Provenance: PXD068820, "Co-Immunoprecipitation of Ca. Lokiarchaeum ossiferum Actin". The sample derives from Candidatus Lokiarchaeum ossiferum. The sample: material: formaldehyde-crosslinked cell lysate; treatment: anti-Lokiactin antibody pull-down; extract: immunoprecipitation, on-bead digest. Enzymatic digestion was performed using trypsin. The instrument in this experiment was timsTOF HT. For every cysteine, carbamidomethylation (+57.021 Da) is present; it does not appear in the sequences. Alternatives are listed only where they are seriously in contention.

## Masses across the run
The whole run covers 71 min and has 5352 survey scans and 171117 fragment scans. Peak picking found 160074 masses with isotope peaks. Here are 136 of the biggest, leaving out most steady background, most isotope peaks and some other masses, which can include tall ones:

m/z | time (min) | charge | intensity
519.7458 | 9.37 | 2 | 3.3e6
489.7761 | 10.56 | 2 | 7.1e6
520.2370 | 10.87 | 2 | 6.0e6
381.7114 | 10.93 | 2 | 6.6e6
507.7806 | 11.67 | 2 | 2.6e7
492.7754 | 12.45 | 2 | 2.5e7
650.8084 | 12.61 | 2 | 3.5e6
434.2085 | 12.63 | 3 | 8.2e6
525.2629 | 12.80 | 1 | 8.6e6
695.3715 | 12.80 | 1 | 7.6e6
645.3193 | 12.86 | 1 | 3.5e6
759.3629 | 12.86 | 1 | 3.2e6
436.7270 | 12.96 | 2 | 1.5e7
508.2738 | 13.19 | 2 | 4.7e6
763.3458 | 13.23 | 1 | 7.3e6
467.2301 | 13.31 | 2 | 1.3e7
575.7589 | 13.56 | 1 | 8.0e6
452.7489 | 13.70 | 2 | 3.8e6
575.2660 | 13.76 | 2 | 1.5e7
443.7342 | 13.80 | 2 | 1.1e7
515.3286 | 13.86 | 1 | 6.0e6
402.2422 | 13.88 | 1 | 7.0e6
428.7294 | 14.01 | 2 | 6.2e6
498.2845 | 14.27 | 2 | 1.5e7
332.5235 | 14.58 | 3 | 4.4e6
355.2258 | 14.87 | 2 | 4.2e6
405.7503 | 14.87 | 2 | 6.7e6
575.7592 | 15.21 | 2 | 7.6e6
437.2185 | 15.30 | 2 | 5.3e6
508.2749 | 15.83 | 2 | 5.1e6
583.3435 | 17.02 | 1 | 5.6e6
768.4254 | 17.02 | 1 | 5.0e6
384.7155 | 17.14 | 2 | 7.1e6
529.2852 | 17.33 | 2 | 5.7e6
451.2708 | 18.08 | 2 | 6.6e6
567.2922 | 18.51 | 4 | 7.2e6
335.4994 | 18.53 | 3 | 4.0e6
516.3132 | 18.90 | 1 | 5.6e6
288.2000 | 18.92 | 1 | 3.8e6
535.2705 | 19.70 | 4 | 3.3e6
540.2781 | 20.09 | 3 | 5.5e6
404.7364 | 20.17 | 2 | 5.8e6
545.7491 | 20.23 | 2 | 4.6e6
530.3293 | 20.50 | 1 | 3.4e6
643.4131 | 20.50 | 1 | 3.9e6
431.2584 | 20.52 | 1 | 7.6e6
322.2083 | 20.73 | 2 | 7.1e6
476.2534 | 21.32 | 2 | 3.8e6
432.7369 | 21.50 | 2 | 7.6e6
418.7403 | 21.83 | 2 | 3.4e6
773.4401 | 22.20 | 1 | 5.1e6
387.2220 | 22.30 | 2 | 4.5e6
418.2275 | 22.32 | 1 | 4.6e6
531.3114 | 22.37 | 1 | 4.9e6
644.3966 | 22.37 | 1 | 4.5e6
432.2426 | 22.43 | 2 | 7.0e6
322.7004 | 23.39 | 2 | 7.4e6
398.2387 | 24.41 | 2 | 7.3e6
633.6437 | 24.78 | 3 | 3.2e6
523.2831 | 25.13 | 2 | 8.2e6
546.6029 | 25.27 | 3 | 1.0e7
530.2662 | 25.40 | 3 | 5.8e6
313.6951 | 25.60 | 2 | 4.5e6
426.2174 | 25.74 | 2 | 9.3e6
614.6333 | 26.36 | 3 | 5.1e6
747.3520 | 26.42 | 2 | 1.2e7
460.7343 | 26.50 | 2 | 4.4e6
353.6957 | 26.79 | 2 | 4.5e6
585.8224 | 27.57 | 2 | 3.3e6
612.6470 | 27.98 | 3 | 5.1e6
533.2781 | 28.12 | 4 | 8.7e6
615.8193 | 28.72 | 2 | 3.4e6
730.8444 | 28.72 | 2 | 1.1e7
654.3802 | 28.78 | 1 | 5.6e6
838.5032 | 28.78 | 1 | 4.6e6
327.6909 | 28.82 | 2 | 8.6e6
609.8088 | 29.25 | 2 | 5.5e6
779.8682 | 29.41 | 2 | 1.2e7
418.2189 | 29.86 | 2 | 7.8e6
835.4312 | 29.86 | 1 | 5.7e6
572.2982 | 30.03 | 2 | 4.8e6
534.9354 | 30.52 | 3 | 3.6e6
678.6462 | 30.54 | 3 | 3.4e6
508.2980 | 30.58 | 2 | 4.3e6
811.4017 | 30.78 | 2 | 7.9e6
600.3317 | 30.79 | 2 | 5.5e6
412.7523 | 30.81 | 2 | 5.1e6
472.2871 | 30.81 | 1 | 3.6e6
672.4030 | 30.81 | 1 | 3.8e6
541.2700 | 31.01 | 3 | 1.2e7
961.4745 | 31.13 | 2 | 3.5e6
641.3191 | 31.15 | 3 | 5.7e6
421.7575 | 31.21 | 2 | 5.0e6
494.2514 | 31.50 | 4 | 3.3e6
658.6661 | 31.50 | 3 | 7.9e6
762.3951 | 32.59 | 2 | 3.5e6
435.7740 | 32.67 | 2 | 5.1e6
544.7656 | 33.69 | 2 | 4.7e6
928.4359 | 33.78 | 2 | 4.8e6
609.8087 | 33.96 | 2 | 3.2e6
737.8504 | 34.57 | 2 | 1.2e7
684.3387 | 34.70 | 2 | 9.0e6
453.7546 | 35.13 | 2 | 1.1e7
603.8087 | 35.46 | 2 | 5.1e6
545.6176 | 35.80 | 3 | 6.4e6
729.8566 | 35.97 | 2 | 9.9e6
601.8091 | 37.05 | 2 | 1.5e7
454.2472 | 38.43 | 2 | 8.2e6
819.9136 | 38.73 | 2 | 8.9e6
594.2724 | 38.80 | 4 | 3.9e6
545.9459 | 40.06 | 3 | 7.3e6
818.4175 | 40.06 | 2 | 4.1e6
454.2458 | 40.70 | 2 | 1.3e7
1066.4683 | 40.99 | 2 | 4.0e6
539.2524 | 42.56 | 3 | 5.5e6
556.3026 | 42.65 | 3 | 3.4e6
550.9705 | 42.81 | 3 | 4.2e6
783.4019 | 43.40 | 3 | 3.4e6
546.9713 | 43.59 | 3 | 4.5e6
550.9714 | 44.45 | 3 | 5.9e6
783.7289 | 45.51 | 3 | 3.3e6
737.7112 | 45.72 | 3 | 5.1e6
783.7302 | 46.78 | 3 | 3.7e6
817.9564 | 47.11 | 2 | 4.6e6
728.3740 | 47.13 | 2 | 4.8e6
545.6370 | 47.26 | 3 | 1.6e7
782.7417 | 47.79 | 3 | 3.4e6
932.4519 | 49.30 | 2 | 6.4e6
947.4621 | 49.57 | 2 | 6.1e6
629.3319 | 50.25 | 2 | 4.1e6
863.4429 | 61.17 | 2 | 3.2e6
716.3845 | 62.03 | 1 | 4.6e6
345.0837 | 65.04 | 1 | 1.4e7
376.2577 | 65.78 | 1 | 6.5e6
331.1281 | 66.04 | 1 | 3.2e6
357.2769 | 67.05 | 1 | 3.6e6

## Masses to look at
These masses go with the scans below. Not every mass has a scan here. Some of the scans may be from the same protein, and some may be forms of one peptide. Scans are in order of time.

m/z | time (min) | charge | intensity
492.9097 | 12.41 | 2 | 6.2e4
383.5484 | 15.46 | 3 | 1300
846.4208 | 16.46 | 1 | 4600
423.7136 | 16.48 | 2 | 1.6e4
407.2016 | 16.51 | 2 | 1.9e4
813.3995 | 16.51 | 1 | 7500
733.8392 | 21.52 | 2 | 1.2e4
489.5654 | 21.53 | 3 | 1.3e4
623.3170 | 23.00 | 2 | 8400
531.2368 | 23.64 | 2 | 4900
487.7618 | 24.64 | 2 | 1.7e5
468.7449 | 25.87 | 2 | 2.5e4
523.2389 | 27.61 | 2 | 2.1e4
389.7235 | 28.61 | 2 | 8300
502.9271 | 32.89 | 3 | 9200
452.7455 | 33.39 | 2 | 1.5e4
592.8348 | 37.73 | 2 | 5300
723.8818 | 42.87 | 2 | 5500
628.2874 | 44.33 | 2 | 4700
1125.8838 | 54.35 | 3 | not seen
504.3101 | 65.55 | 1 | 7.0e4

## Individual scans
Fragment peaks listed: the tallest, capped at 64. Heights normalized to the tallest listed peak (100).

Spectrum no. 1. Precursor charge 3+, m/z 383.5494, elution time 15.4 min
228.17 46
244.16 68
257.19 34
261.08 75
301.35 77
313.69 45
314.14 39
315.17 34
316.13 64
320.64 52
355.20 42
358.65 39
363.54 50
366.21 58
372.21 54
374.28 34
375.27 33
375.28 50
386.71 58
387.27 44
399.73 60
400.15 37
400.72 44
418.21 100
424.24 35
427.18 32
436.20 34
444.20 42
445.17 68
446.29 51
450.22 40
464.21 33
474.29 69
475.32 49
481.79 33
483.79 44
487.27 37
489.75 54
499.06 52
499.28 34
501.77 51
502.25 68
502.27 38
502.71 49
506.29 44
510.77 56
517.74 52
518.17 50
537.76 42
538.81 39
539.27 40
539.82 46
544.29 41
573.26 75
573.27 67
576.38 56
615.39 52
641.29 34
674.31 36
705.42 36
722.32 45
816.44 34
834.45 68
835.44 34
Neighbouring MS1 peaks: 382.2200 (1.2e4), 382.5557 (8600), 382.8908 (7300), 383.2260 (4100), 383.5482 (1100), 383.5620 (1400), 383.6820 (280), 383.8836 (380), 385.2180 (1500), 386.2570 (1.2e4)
Peptide call: KWEETTVKK, 95%
From: Fused isobutyryl-CoA mutase (NEF87_005034, A0ABY6I248)
Ion assignments:
475.32,y(4)
576.38,y(5)
705.42,y(6)
834.45,y(7)
510.77,y(8)++
573.27,b(4)
674.31,b(5)
501.77,b(8)++
816.44,y(7)-H2O
502.25,y(8)-NH3++

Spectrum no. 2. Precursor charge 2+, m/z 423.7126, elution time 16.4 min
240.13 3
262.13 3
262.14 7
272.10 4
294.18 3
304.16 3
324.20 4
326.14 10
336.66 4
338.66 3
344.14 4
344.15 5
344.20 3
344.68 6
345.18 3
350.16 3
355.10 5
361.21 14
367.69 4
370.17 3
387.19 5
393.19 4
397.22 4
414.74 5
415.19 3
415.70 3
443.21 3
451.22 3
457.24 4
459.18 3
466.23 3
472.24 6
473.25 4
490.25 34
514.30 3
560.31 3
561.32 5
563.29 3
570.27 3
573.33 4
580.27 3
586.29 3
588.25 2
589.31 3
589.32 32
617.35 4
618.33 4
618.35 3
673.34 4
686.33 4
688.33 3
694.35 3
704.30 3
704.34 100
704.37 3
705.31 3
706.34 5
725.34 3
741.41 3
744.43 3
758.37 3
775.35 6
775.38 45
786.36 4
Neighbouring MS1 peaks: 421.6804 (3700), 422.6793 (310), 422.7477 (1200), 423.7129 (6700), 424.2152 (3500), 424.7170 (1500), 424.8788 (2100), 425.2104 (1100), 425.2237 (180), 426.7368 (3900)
Peptide call: AADVEVDK, 99%
From: Large ribosomal subunit protein P1 (rpl12, A0ABY6HWP2)
Ion assignments:
262.14,y(2)
361.21,y(3)
490.25,y(4)
589.32,y(5)
704.34,y(6)
775.38,y(7)
472.24,y(4)-H2O
686.33,y(6)-H2O
443.21,int. DVEV

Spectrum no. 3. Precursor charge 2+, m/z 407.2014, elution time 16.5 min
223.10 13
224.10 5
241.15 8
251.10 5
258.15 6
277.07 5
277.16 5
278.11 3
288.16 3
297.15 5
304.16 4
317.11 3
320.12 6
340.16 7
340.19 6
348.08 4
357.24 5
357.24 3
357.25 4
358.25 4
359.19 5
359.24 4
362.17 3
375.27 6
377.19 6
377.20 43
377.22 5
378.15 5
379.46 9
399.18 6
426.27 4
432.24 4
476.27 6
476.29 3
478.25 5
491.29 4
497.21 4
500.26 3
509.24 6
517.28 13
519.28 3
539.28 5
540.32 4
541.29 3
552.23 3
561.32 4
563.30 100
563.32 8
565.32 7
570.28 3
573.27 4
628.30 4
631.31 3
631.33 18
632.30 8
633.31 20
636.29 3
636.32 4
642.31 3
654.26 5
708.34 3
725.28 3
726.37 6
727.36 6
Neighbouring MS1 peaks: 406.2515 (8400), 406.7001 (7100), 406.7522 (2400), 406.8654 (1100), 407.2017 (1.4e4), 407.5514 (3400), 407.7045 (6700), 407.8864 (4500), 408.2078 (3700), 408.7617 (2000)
Peptide call: SYSVTEK, 95%
From: Gelsolin-like domain-containing protein (NEF87_004184, A0ABY6HZA3)
Ion assignments:
377.20,y(3)
476.27,y(4)
563.30,y(5)
726.37,y(6)
251.10,b(2)
258.15,y(2)-H2O
359.19,y(3)-H2O
320.12,b(3)-H2O
223.10,a(2)
288.16,int. SVT

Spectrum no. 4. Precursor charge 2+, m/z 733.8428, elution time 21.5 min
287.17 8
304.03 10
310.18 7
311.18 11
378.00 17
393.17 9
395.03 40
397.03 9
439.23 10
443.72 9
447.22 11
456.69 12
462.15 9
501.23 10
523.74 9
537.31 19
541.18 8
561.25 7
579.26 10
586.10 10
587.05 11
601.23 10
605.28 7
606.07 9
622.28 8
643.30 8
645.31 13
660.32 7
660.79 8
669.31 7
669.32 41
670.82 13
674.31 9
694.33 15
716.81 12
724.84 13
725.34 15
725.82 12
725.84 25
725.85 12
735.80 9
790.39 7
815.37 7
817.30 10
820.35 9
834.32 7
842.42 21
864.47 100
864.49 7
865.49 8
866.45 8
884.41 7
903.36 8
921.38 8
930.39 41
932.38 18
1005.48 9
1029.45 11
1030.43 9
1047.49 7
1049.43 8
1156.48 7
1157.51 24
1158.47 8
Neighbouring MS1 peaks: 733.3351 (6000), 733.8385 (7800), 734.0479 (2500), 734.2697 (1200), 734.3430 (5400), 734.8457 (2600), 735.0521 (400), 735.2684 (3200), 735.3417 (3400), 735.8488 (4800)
Peptide call: EIREDGDDVQYK, 99%
From: Gelsolin-like domain-containing protein (NEF87_004184, A0ABY6HZA3)
Ion assignments:
310.18,y(2)
537.31,y(4)
669.32,y(11)++
643.30,b(5)
815.37,b(7)
930.39,b(8)
1029.45,b(9)
1157.51,b(10)
579.26,b(10)++
660.79,b(11)++
660.32,y(11)-H2O++
456.69,b(8)-H2O++
724.84,p-H2O++
725.34,p-NH3++
725.84,p-NH3++ iso1

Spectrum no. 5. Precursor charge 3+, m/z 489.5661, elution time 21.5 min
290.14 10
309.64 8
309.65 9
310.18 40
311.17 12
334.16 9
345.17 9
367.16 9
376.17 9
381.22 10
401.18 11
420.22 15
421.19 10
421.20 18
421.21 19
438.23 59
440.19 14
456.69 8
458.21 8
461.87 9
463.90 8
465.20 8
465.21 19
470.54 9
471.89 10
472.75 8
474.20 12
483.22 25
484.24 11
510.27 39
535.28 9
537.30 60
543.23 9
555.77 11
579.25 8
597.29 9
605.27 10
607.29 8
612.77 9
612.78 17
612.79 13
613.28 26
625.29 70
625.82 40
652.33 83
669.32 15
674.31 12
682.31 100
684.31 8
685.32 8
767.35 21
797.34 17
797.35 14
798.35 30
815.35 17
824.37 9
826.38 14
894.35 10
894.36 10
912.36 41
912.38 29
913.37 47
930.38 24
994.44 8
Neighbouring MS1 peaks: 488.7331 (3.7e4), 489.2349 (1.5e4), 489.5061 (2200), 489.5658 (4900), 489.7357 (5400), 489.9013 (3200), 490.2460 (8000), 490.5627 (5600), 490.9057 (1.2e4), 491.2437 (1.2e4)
The same neutral mass as scan 4, in a different charge state and at about the same time. Shared peaks include scan 4's b(7), b(8), b(10)++, y(2), y(4) and y(11)++.
Peptide call: EIREDGDDVQYK, 99%
From: Gelsolin-like domain-containing protein (NEF87_004184, A0ABY6HZA3)
Ion assignments:
310.18,y(2)
438.23,y(3)
537.30,y(4)
652.33,y(5)
767.35,y(6)
824.37,y(7)
612.78,y(10)++
669.32,y(11)++
815.35,b(7)
930.38,b(8)
579.25,b(10)++
420.22,y(3)-H2O
381.22,b(3)-H2O
510.27,b(4)-H2O
625.29,b(5)-H2O
682.31,b(6)-H2O
797.34,b(7)-H2O
912.36,b(8)-H2O
456.69,b(8)-H2O++
401.18,int. RED
913.37,b(8)-H2O iso1

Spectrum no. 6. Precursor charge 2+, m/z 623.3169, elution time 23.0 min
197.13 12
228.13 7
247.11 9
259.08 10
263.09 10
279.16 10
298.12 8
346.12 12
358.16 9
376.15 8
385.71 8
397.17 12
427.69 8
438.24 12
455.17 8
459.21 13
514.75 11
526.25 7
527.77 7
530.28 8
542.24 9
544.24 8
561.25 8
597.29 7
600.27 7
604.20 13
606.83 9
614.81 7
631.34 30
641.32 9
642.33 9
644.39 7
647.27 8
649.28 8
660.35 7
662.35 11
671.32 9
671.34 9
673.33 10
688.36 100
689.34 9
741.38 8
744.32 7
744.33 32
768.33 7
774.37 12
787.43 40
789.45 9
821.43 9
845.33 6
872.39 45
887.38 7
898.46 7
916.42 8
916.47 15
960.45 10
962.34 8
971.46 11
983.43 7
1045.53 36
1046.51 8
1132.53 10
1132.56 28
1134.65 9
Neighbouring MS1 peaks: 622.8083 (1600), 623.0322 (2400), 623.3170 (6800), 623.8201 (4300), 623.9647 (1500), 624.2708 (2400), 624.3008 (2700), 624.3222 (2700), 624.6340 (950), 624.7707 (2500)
Peptide call: ISEEVGEQQVK, 99%
From: Fused isobutyryl-CoA mutase (NEF87_005034, A0ABY6I248)
Ion assignments:
631.34,y(5)
688.36,y(6)
787.43,y(7)
916.47,y(8)
1045.53,y(9)
1132.56,y(10)
459.21,b(4)
744.33,b(7)
872.39,b(8)
671.34,y(6)-NH3
898.46,y(8)-H2O
514.75,y(9)-NH3++
597.29,b(6)-H2O
983.43,b(9)-NH3
614.81,p-NH3++
228.13,int. QV
346.12,int. SEE

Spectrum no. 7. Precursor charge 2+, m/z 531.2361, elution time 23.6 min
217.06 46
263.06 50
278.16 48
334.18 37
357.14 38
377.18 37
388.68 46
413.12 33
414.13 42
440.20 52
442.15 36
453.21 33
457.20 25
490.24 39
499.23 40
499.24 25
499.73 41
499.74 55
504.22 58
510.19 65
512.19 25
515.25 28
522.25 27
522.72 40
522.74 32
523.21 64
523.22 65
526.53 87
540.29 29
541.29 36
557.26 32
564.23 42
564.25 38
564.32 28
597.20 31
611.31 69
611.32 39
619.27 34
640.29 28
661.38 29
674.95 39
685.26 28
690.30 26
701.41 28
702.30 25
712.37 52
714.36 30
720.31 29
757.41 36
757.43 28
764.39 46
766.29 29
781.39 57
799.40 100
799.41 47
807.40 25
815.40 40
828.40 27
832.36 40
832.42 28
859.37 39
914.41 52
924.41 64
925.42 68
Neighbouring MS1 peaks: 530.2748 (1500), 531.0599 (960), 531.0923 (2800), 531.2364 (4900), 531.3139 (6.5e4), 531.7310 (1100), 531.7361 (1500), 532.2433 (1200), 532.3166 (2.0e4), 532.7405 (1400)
Peptide call: M[+15.9949]DSTAVYMK, 99%
From: SCP2 domain-containing protein (NEF87_003518, A0ABY6HUN1)
Ion assignments:
278.16,y(2)
540.29,y(4)
611.32,y(5)
712.37,y(6)
799.40,y(7)
914.41,y(8)
781.39,y(7)-H2O
720.31,b(7)-CH4SO
766.29,b(7)-H2O
499.23,p-CH4SO++
522.72,p-NH3++
499.73,p-CH4SO++ iso1

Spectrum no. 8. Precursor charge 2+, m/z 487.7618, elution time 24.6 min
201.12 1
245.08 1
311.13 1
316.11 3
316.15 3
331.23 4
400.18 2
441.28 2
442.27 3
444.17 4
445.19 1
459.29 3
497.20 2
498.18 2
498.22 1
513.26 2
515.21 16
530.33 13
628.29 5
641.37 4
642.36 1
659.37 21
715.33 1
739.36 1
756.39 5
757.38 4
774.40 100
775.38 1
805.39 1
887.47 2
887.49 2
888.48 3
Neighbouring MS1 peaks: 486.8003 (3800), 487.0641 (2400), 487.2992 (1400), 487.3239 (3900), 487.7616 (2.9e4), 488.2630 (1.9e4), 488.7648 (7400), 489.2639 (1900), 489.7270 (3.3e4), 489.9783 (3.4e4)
Peptide call: DLSEAQLAK, 99%
From: L-2-hydroxyglutarate dehydrogenase (NEF87_004179, A0ABY6HZL7)
Ion assignments:
331.23,y(3)
459.29,y(4)
530.33,y(5)
659.37,y(6)
316.15,b(3)
445.19,b(4)
757.38,b(7)
441.28,y(4)-H2O
442.27,y(4)-NH3
641.37,y(6)-H2O
498.22,b(5)-H2O
739.36,b(7)-H2O
201.12,a(2)

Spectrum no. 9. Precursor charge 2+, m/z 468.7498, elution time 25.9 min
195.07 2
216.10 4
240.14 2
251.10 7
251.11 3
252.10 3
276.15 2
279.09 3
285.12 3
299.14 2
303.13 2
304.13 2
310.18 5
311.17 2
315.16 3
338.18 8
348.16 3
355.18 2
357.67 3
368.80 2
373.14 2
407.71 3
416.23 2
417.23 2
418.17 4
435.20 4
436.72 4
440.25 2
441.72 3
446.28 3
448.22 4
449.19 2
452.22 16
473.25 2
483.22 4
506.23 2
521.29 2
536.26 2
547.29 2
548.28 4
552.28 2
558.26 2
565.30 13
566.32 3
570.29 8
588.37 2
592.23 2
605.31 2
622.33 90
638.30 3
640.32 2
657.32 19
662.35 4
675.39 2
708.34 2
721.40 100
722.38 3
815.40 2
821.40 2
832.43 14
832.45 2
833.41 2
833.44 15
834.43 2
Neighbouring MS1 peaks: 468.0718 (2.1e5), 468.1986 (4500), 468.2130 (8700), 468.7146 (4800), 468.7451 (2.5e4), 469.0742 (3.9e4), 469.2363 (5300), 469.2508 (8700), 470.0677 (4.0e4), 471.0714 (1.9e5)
Peptide call: SQVGLNYR, 99%
From: Gelsolin-like domain-containing protein (NEF87_004184, A0ABY6HZA3)
Ion assignments:
338.18,y(2)
452.22,y(3)
565.30,y(4)
622.33,y(5)
721.40,y(6)
216.10,b(2)
315.16,b(3)
435.20,y(3)-NH3
547.29,y(4)-H2O
548.28,y(4)-NH3
605.31,y(5)-NH3
832.43,y(7)-NH3
448.22,int. GLNY

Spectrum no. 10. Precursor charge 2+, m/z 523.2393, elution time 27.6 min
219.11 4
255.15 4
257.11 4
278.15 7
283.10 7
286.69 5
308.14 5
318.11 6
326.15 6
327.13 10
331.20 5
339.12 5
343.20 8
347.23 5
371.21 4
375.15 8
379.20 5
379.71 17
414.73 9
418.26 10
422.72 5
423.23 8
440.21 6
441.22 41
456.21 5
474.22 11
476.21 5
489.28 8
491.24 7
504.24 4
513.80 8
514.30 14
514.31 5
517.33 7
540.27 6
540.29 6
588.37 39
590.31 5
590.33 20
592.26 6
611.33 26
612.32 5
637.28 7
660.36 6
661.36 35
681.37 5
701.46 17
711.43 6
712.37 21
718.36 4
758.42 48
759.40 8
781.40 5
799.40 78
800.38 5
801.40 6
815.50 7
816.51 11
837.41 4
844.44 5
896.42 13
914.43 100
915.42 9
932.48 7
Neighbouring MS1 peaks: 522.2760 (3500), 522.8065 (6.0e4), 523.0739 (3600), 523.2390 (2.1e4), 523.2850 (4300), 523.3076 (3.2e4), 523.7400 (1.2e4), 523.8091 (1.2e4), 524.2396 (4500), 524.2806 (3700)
Against scan 7, the neutral mass is about 15.99 Da lighter. Shared peaks include scan 7's y(2), y(4), y(5), y(6), y(7) and y(8).
Peptide call: MDSTAVYMK, 99%
From: SCP2 domain-containing protein (NEF87_003518, A0ABY6HUN1)
Ion assignments:
278.15,y(2)
441.22,y(3)
540.29,y(4)
611.33,y(5)
712.37,y(6)
799.40,y(7)
914.43,y(8)
896.42,y(8)-H2O
Likely interfering peptide: LSSPATLNSR [z=2] - y(4) 489.28, y(5) 590.33, y(6) 661.36, y(7) 758.42, y(9) 932.48

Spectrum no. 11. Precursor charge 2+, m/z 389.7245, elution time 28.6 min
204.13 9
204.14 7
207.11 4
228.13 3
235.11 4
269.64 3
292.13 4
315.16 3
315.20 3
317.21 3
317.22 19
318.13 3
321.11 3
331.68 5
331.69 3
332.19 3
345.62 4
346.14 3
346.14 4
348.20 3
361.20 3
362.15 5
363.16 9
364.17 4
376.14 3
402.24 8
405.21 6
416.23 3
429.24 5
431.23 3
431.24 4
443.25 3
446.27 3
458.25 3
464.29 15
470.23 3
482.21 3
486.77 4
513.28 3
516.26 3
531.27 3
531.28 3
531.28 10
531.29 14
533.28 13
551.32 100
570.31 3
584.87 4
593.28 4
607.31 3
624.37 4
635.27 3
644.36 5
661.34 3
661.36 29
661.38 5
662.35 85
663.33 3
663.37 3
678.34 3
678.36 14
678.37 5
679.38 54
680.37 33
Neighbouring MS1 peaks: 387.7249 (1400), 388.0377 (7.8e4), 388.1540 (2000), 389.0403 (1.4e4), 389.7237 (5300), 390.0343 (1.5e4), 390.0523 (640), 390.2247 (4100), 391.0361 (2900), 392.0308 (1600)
Peptide call: VQSFLGK, 98%
From: Gelsolin-like domain-containing protein (NEF87_004184, A0ABY6HZA3)
Ion assignments:
204.14,y(2)
317.22,y(3)
464.29,y(4)
551.32,y(5)
679.38,y(6)
228.13,b(2)
315.16,b(3)
661.36,y(6)-H2O
662.35,y(6)-NH3
331.68,y(6)-NH3++
405.21,int. SFLG

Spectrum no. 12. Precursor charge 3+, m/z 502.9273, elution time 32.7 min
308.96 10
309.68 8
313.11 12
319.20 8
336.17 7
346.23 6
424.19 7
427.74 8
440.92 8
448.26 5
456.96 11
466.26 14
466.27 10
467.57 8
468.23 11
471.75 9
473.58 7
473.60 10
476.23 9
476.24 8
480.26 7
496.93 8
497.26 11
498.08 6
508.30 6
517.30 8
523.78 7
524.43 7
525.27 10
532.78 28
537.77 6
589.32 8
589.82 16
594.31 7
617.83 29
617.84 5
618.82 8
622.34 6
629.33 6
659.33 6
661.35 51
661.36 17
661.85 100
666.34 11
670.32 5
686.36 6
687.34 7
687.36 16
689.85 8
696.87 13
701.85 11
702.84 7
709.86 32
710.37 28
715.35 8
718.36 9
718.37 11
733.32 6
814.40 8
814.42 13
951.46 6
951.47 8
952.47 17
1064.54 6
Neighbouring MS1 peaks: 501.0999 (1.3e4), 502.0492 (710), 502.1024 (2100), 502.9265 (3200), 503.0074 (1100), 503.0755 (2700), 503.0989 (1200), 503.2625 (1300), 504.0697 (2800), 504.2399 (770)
Peptide call: ANSGIIHQGYFTAK, 99%
From: L-2-hydroxyglutarate dehydrogenase (NEF87_004179, A0ABY6HZL7)
Ion assignments:
319.20,y(3)
466.27,y(4)
629.33,y(5)
814.40,y(7)
951.47,y(8)
476.24,y(8)++
1064.54,y(9)
532.78,y(9)++
589.32,y(10)++
617.83,y(11)++
661.35,y(12)++
718.37,y(13)++
448.26,y(4)-H2O
523.78,y(9)-H2O++
709.86,y(13)-NH3++
313.11,b(4)-NH3
496.93,p-H2O+++
497.26,p-NH3+++

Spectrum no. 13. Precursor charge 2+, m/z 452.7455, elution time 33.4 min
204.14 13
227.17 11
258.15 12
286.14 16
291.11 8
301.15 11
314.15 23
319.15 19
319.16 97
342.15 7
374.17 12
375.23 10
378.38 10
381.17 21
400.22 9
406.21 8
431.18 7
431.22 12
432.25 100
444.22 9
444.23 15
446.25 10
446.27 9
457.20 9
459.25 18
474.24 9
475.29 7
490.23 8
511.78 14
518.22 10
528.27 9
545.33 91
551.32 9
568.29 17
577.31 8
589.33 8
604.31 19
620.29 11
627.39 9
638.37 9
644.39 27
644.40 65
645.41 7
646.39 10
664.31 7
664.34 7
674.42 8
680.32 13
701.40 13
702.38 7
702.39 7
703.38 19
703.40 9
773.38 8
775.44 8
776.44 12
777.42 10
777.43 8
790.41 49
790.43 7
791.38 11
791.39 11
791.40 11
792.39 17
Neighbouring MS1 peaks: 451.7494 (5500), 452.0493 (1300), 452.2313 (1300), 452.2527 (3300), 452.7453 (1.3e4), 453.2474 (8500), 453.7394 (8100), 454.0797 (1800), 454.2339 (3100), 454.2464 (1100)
Peptide call: EMVIIGDK, 99%
From: Gelsolin-like domain-containing protein (NEF87_004184, A0ABY6HZA3)
Ion assignments:
319.16,y(3)
432.25,y(4)
545.33,y(5)
644.40,y(6)
775.44,y(7)
342.15,b(3)-H2O
444.23,p-NH3++
286.14,int. IGD

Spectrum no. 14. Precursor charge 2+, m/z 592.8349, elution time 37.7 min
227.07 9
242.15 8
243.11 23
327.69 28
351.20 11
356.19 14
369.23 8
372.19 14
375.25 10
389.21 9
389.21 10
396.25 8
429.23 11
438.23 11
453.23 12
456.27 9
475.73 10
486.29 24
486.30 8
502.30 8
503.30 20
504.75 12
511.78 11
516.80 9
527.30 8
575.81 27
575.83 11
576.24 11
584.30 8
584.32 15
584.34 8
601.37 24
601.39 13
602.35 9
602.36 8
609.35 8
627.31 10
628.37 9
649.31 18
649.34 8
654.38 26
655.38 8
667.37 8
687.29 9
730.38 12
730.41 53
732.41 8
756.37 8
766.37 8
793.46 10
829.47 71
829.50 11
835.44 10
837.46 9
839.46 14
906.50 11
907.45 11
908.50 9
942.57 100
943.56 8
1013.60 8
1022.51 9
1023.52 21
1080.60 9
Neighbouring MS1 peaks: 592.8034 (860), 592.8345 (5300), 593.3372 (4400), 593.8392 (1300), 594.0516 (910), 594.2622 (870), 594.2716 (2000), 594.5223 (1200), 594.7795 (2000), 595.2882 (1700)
Peptide call: NQLVEVLNQK, 95%
From: Uncharacterized protein (NEF87_004386, A0ABY6HX47)
Ion assignments:
389.21,y(3)
502.30,y(4)
601.37,y(5)
730.41,y(6)
829.47,y(7)
942.57,y(8)
243.11,b(2)
356.19,b(3)
584.30,b(5)
372.19,y(3)-NH3
584.34,y(5)-NH3
527.30,y(9)-NH3++
438.23,b(4)-NH3
584.32,p-NH3++

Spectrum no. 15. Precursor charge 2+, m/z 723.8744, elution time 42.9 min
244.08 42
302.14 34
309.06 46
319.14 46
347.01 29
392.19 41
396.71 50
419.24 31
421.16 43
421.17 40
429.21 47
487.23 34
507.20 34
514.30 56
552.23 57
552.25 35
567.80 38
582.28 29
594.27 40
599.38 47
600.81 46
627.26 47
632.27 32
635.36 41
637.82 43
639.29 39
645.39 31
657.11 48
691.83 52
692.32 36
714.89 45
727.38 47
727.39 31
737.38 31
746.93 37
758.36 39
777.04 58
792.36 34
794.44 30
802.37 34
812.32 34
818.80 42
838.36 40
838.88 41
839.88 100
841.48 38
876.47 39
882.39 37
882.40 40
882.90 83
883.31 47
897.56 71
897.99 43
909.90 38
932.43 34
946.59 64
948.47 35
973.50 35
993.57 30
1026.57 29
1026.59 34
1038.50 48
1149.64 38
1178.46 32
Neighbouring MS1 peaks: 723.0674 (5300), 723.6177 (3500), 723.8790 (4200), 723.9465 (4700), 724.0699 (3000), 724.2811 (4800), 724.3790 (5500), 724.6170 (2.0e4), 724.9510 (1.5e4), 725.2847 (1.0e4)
Peptide call: FSGEEGLQPEILK, 90%
From: Fused isobutyryl-CoA mutase (NEF87_005034, A0ABY6I248)
Ion assignments:
599.38,y(5)
897.56,y(8)
1026.59,y(9)
421.17,b(4)

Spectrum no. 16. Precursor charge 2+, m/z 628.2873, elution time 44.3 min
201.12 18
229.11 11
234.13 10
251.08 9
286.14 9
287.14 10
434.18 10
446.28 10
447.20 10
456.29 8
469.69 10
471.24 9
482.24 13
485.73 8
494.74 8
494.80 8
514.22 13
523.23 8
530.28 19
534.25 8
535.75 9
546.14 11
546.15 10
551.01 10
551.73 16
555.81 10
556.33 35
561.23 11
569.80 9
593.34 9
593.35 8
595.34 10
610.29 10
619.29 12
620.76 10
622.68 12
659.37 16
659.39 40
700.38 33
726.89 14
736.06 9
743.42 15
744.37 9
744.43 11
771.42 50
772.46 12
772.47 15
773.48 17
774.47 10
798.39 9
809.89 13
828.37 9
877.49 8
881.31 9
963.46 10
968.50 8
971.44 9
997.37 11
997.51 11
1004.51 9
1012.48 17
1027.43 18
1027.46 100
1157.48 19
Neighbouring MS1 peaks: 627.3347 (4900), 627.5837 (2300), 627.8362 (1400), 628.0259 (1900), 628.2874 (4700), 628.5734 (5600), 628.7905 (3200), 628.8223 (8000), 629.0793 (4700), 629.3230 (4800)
Peptide call: VEGM[+15.9949]DDFWLK, 90%
From: SCP2 domain-containing protein (NEF87_003518, A0ABY6HUN1)
Ion assignments:
446.28,y(3)
593.35,y(4)
485.73,y(7)++
1027.46,y(8)
514.22,y(8)++
286.14,b(3)
963.46,y(8)-CH4SO
619.29,p-H2O++

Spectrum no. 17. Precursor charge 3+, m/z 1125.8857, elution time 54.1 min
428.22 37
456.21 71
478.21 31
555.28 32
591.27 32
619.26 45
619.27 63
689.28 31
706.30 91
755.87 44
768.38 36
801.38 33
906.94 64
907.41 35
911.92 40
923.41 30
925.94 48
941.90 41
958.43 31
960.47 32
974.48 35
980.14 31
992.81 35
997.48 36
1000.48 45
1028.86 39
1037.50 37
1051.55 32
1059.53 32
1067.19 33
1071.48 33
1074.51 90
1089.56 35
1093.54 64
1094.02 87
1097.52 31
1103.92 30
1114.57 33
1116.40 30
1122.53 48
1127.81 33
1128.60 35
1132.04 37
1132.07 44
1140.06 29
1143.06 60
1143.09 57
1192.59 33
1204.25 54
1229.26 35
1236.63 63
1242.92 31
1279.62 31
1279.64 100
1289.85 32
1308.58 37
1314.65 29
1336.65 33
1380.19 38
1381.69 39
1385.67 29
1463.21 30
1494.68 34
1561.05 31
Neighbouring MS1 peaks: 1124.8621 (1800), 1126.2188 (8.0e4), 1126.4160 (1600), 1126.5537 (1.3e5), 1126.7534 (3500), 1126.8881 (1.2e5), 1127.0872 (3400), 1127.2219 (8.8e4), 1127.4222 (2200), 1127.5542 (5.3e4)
Peptide call: unassigned

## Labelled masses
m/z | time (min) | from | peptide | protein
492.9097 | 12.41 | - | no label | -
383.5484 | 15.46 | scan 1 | KWEETTVKK | Fused isobutyryl-CoA mutase (A0ABY6I248)
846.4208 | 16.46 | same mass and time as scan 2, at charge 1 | AADVEVDK | rpl12
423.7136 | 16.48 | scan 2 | AADVEVDK | rpl12
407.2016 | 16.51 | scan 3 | SYSVTEK | Gelsolin-like domain-containing protein (A0ABY6HZA3)
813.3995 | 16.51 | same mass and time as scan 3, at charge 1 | SYSVTEK | Gelsolin-like domain-containing protein (A0ABY6HZA3)
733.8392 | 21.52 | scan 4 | EIREDGDDVQYK | Gelsolin-like domain-containing protein (A0ABY6HZA3)
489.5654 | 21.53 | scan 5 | EIREDGDDVQYK | Gelsolin-like domain-containing protein (A0ABY6HZA3)
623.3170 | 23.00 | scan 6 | ISEEVGEQQVK | Fused isobutyryl-CoA mutase (A0ABY6I248)
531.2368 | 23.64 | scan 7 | M[+15.9949]DSTAVYMK | SCP2 domain-containing protein (A0ABY6HUN1)
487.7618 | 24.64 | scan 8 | DLSEAQLAK | L-2-hydroxyglutarate dehydrogenase (A0ABY6HZL7)
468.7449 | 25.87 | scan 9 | SQVGLNYR | Gelsolin-like domain-containing protein (A0ABY6HZA3)
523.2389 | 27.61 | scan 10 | MDSTAVYMK | SCP2 domain-containing protein (A0ABY6HUN1)
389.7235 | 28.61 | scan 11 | VQSFLGK | Gelsolin-like domain-containing protein (A0ABY6HZA3)
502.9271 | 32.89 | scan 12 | ANSGIIHQGYFTAK | L-2-hydroxyglutarate dehydrogenase (A0ABY6HZL7)
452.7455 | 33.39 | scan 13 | EMVIIGDK | Gelsolin-like domain-containing protein (A0ABY6HZA3)
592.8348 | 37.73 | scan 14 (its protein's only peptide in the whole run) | NQLVEVLNQK | Uncharacterized protein (A0ABY6HX47) (rests on one peptide)
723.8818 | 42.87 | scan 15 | FSGEEGLQPEILK | Fused isobutyryl-CoA mutase (A0ABY6I248)
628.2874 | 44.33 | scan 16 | VEGM[+15.9949]DDFWLK | SCP2 domain-containing protein (A0ABY6HUN1)
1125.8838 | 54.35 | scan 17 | no label | -
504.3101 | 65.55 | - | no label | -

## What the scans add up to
- Scans 1, 6 and 15: 3 peptides of Fused isobutyryl-CoA mutase (NEF87_005034, A0ABY6I248). These scans cover residues 22-30 and 485-508 of its 573 residues.
- Scans 3, 4, 5, 9, 11 and 13: 5 peptides of Gelsolin-like domain-containing protein (NEF87_004184, A0ABY6HZA3). These scans cover residues 67-74, 106-117 and 194-215 of its 259 residues.
- Scans 7, 10 and 16: 2 peptides of SCP2 domain-containing protein (NEF87_003518, A0ABY6HUN1). These scans cover residues 53-62 and 97-105 of its 135 residues.
- Scans 8 and 12: 2 peptides of L-2-hydroxyglutarate dehydrogenase (NEF87_004179, A0ABY6HZL7). These scans cover residues 46-59 and 381-389 of its 490 residues.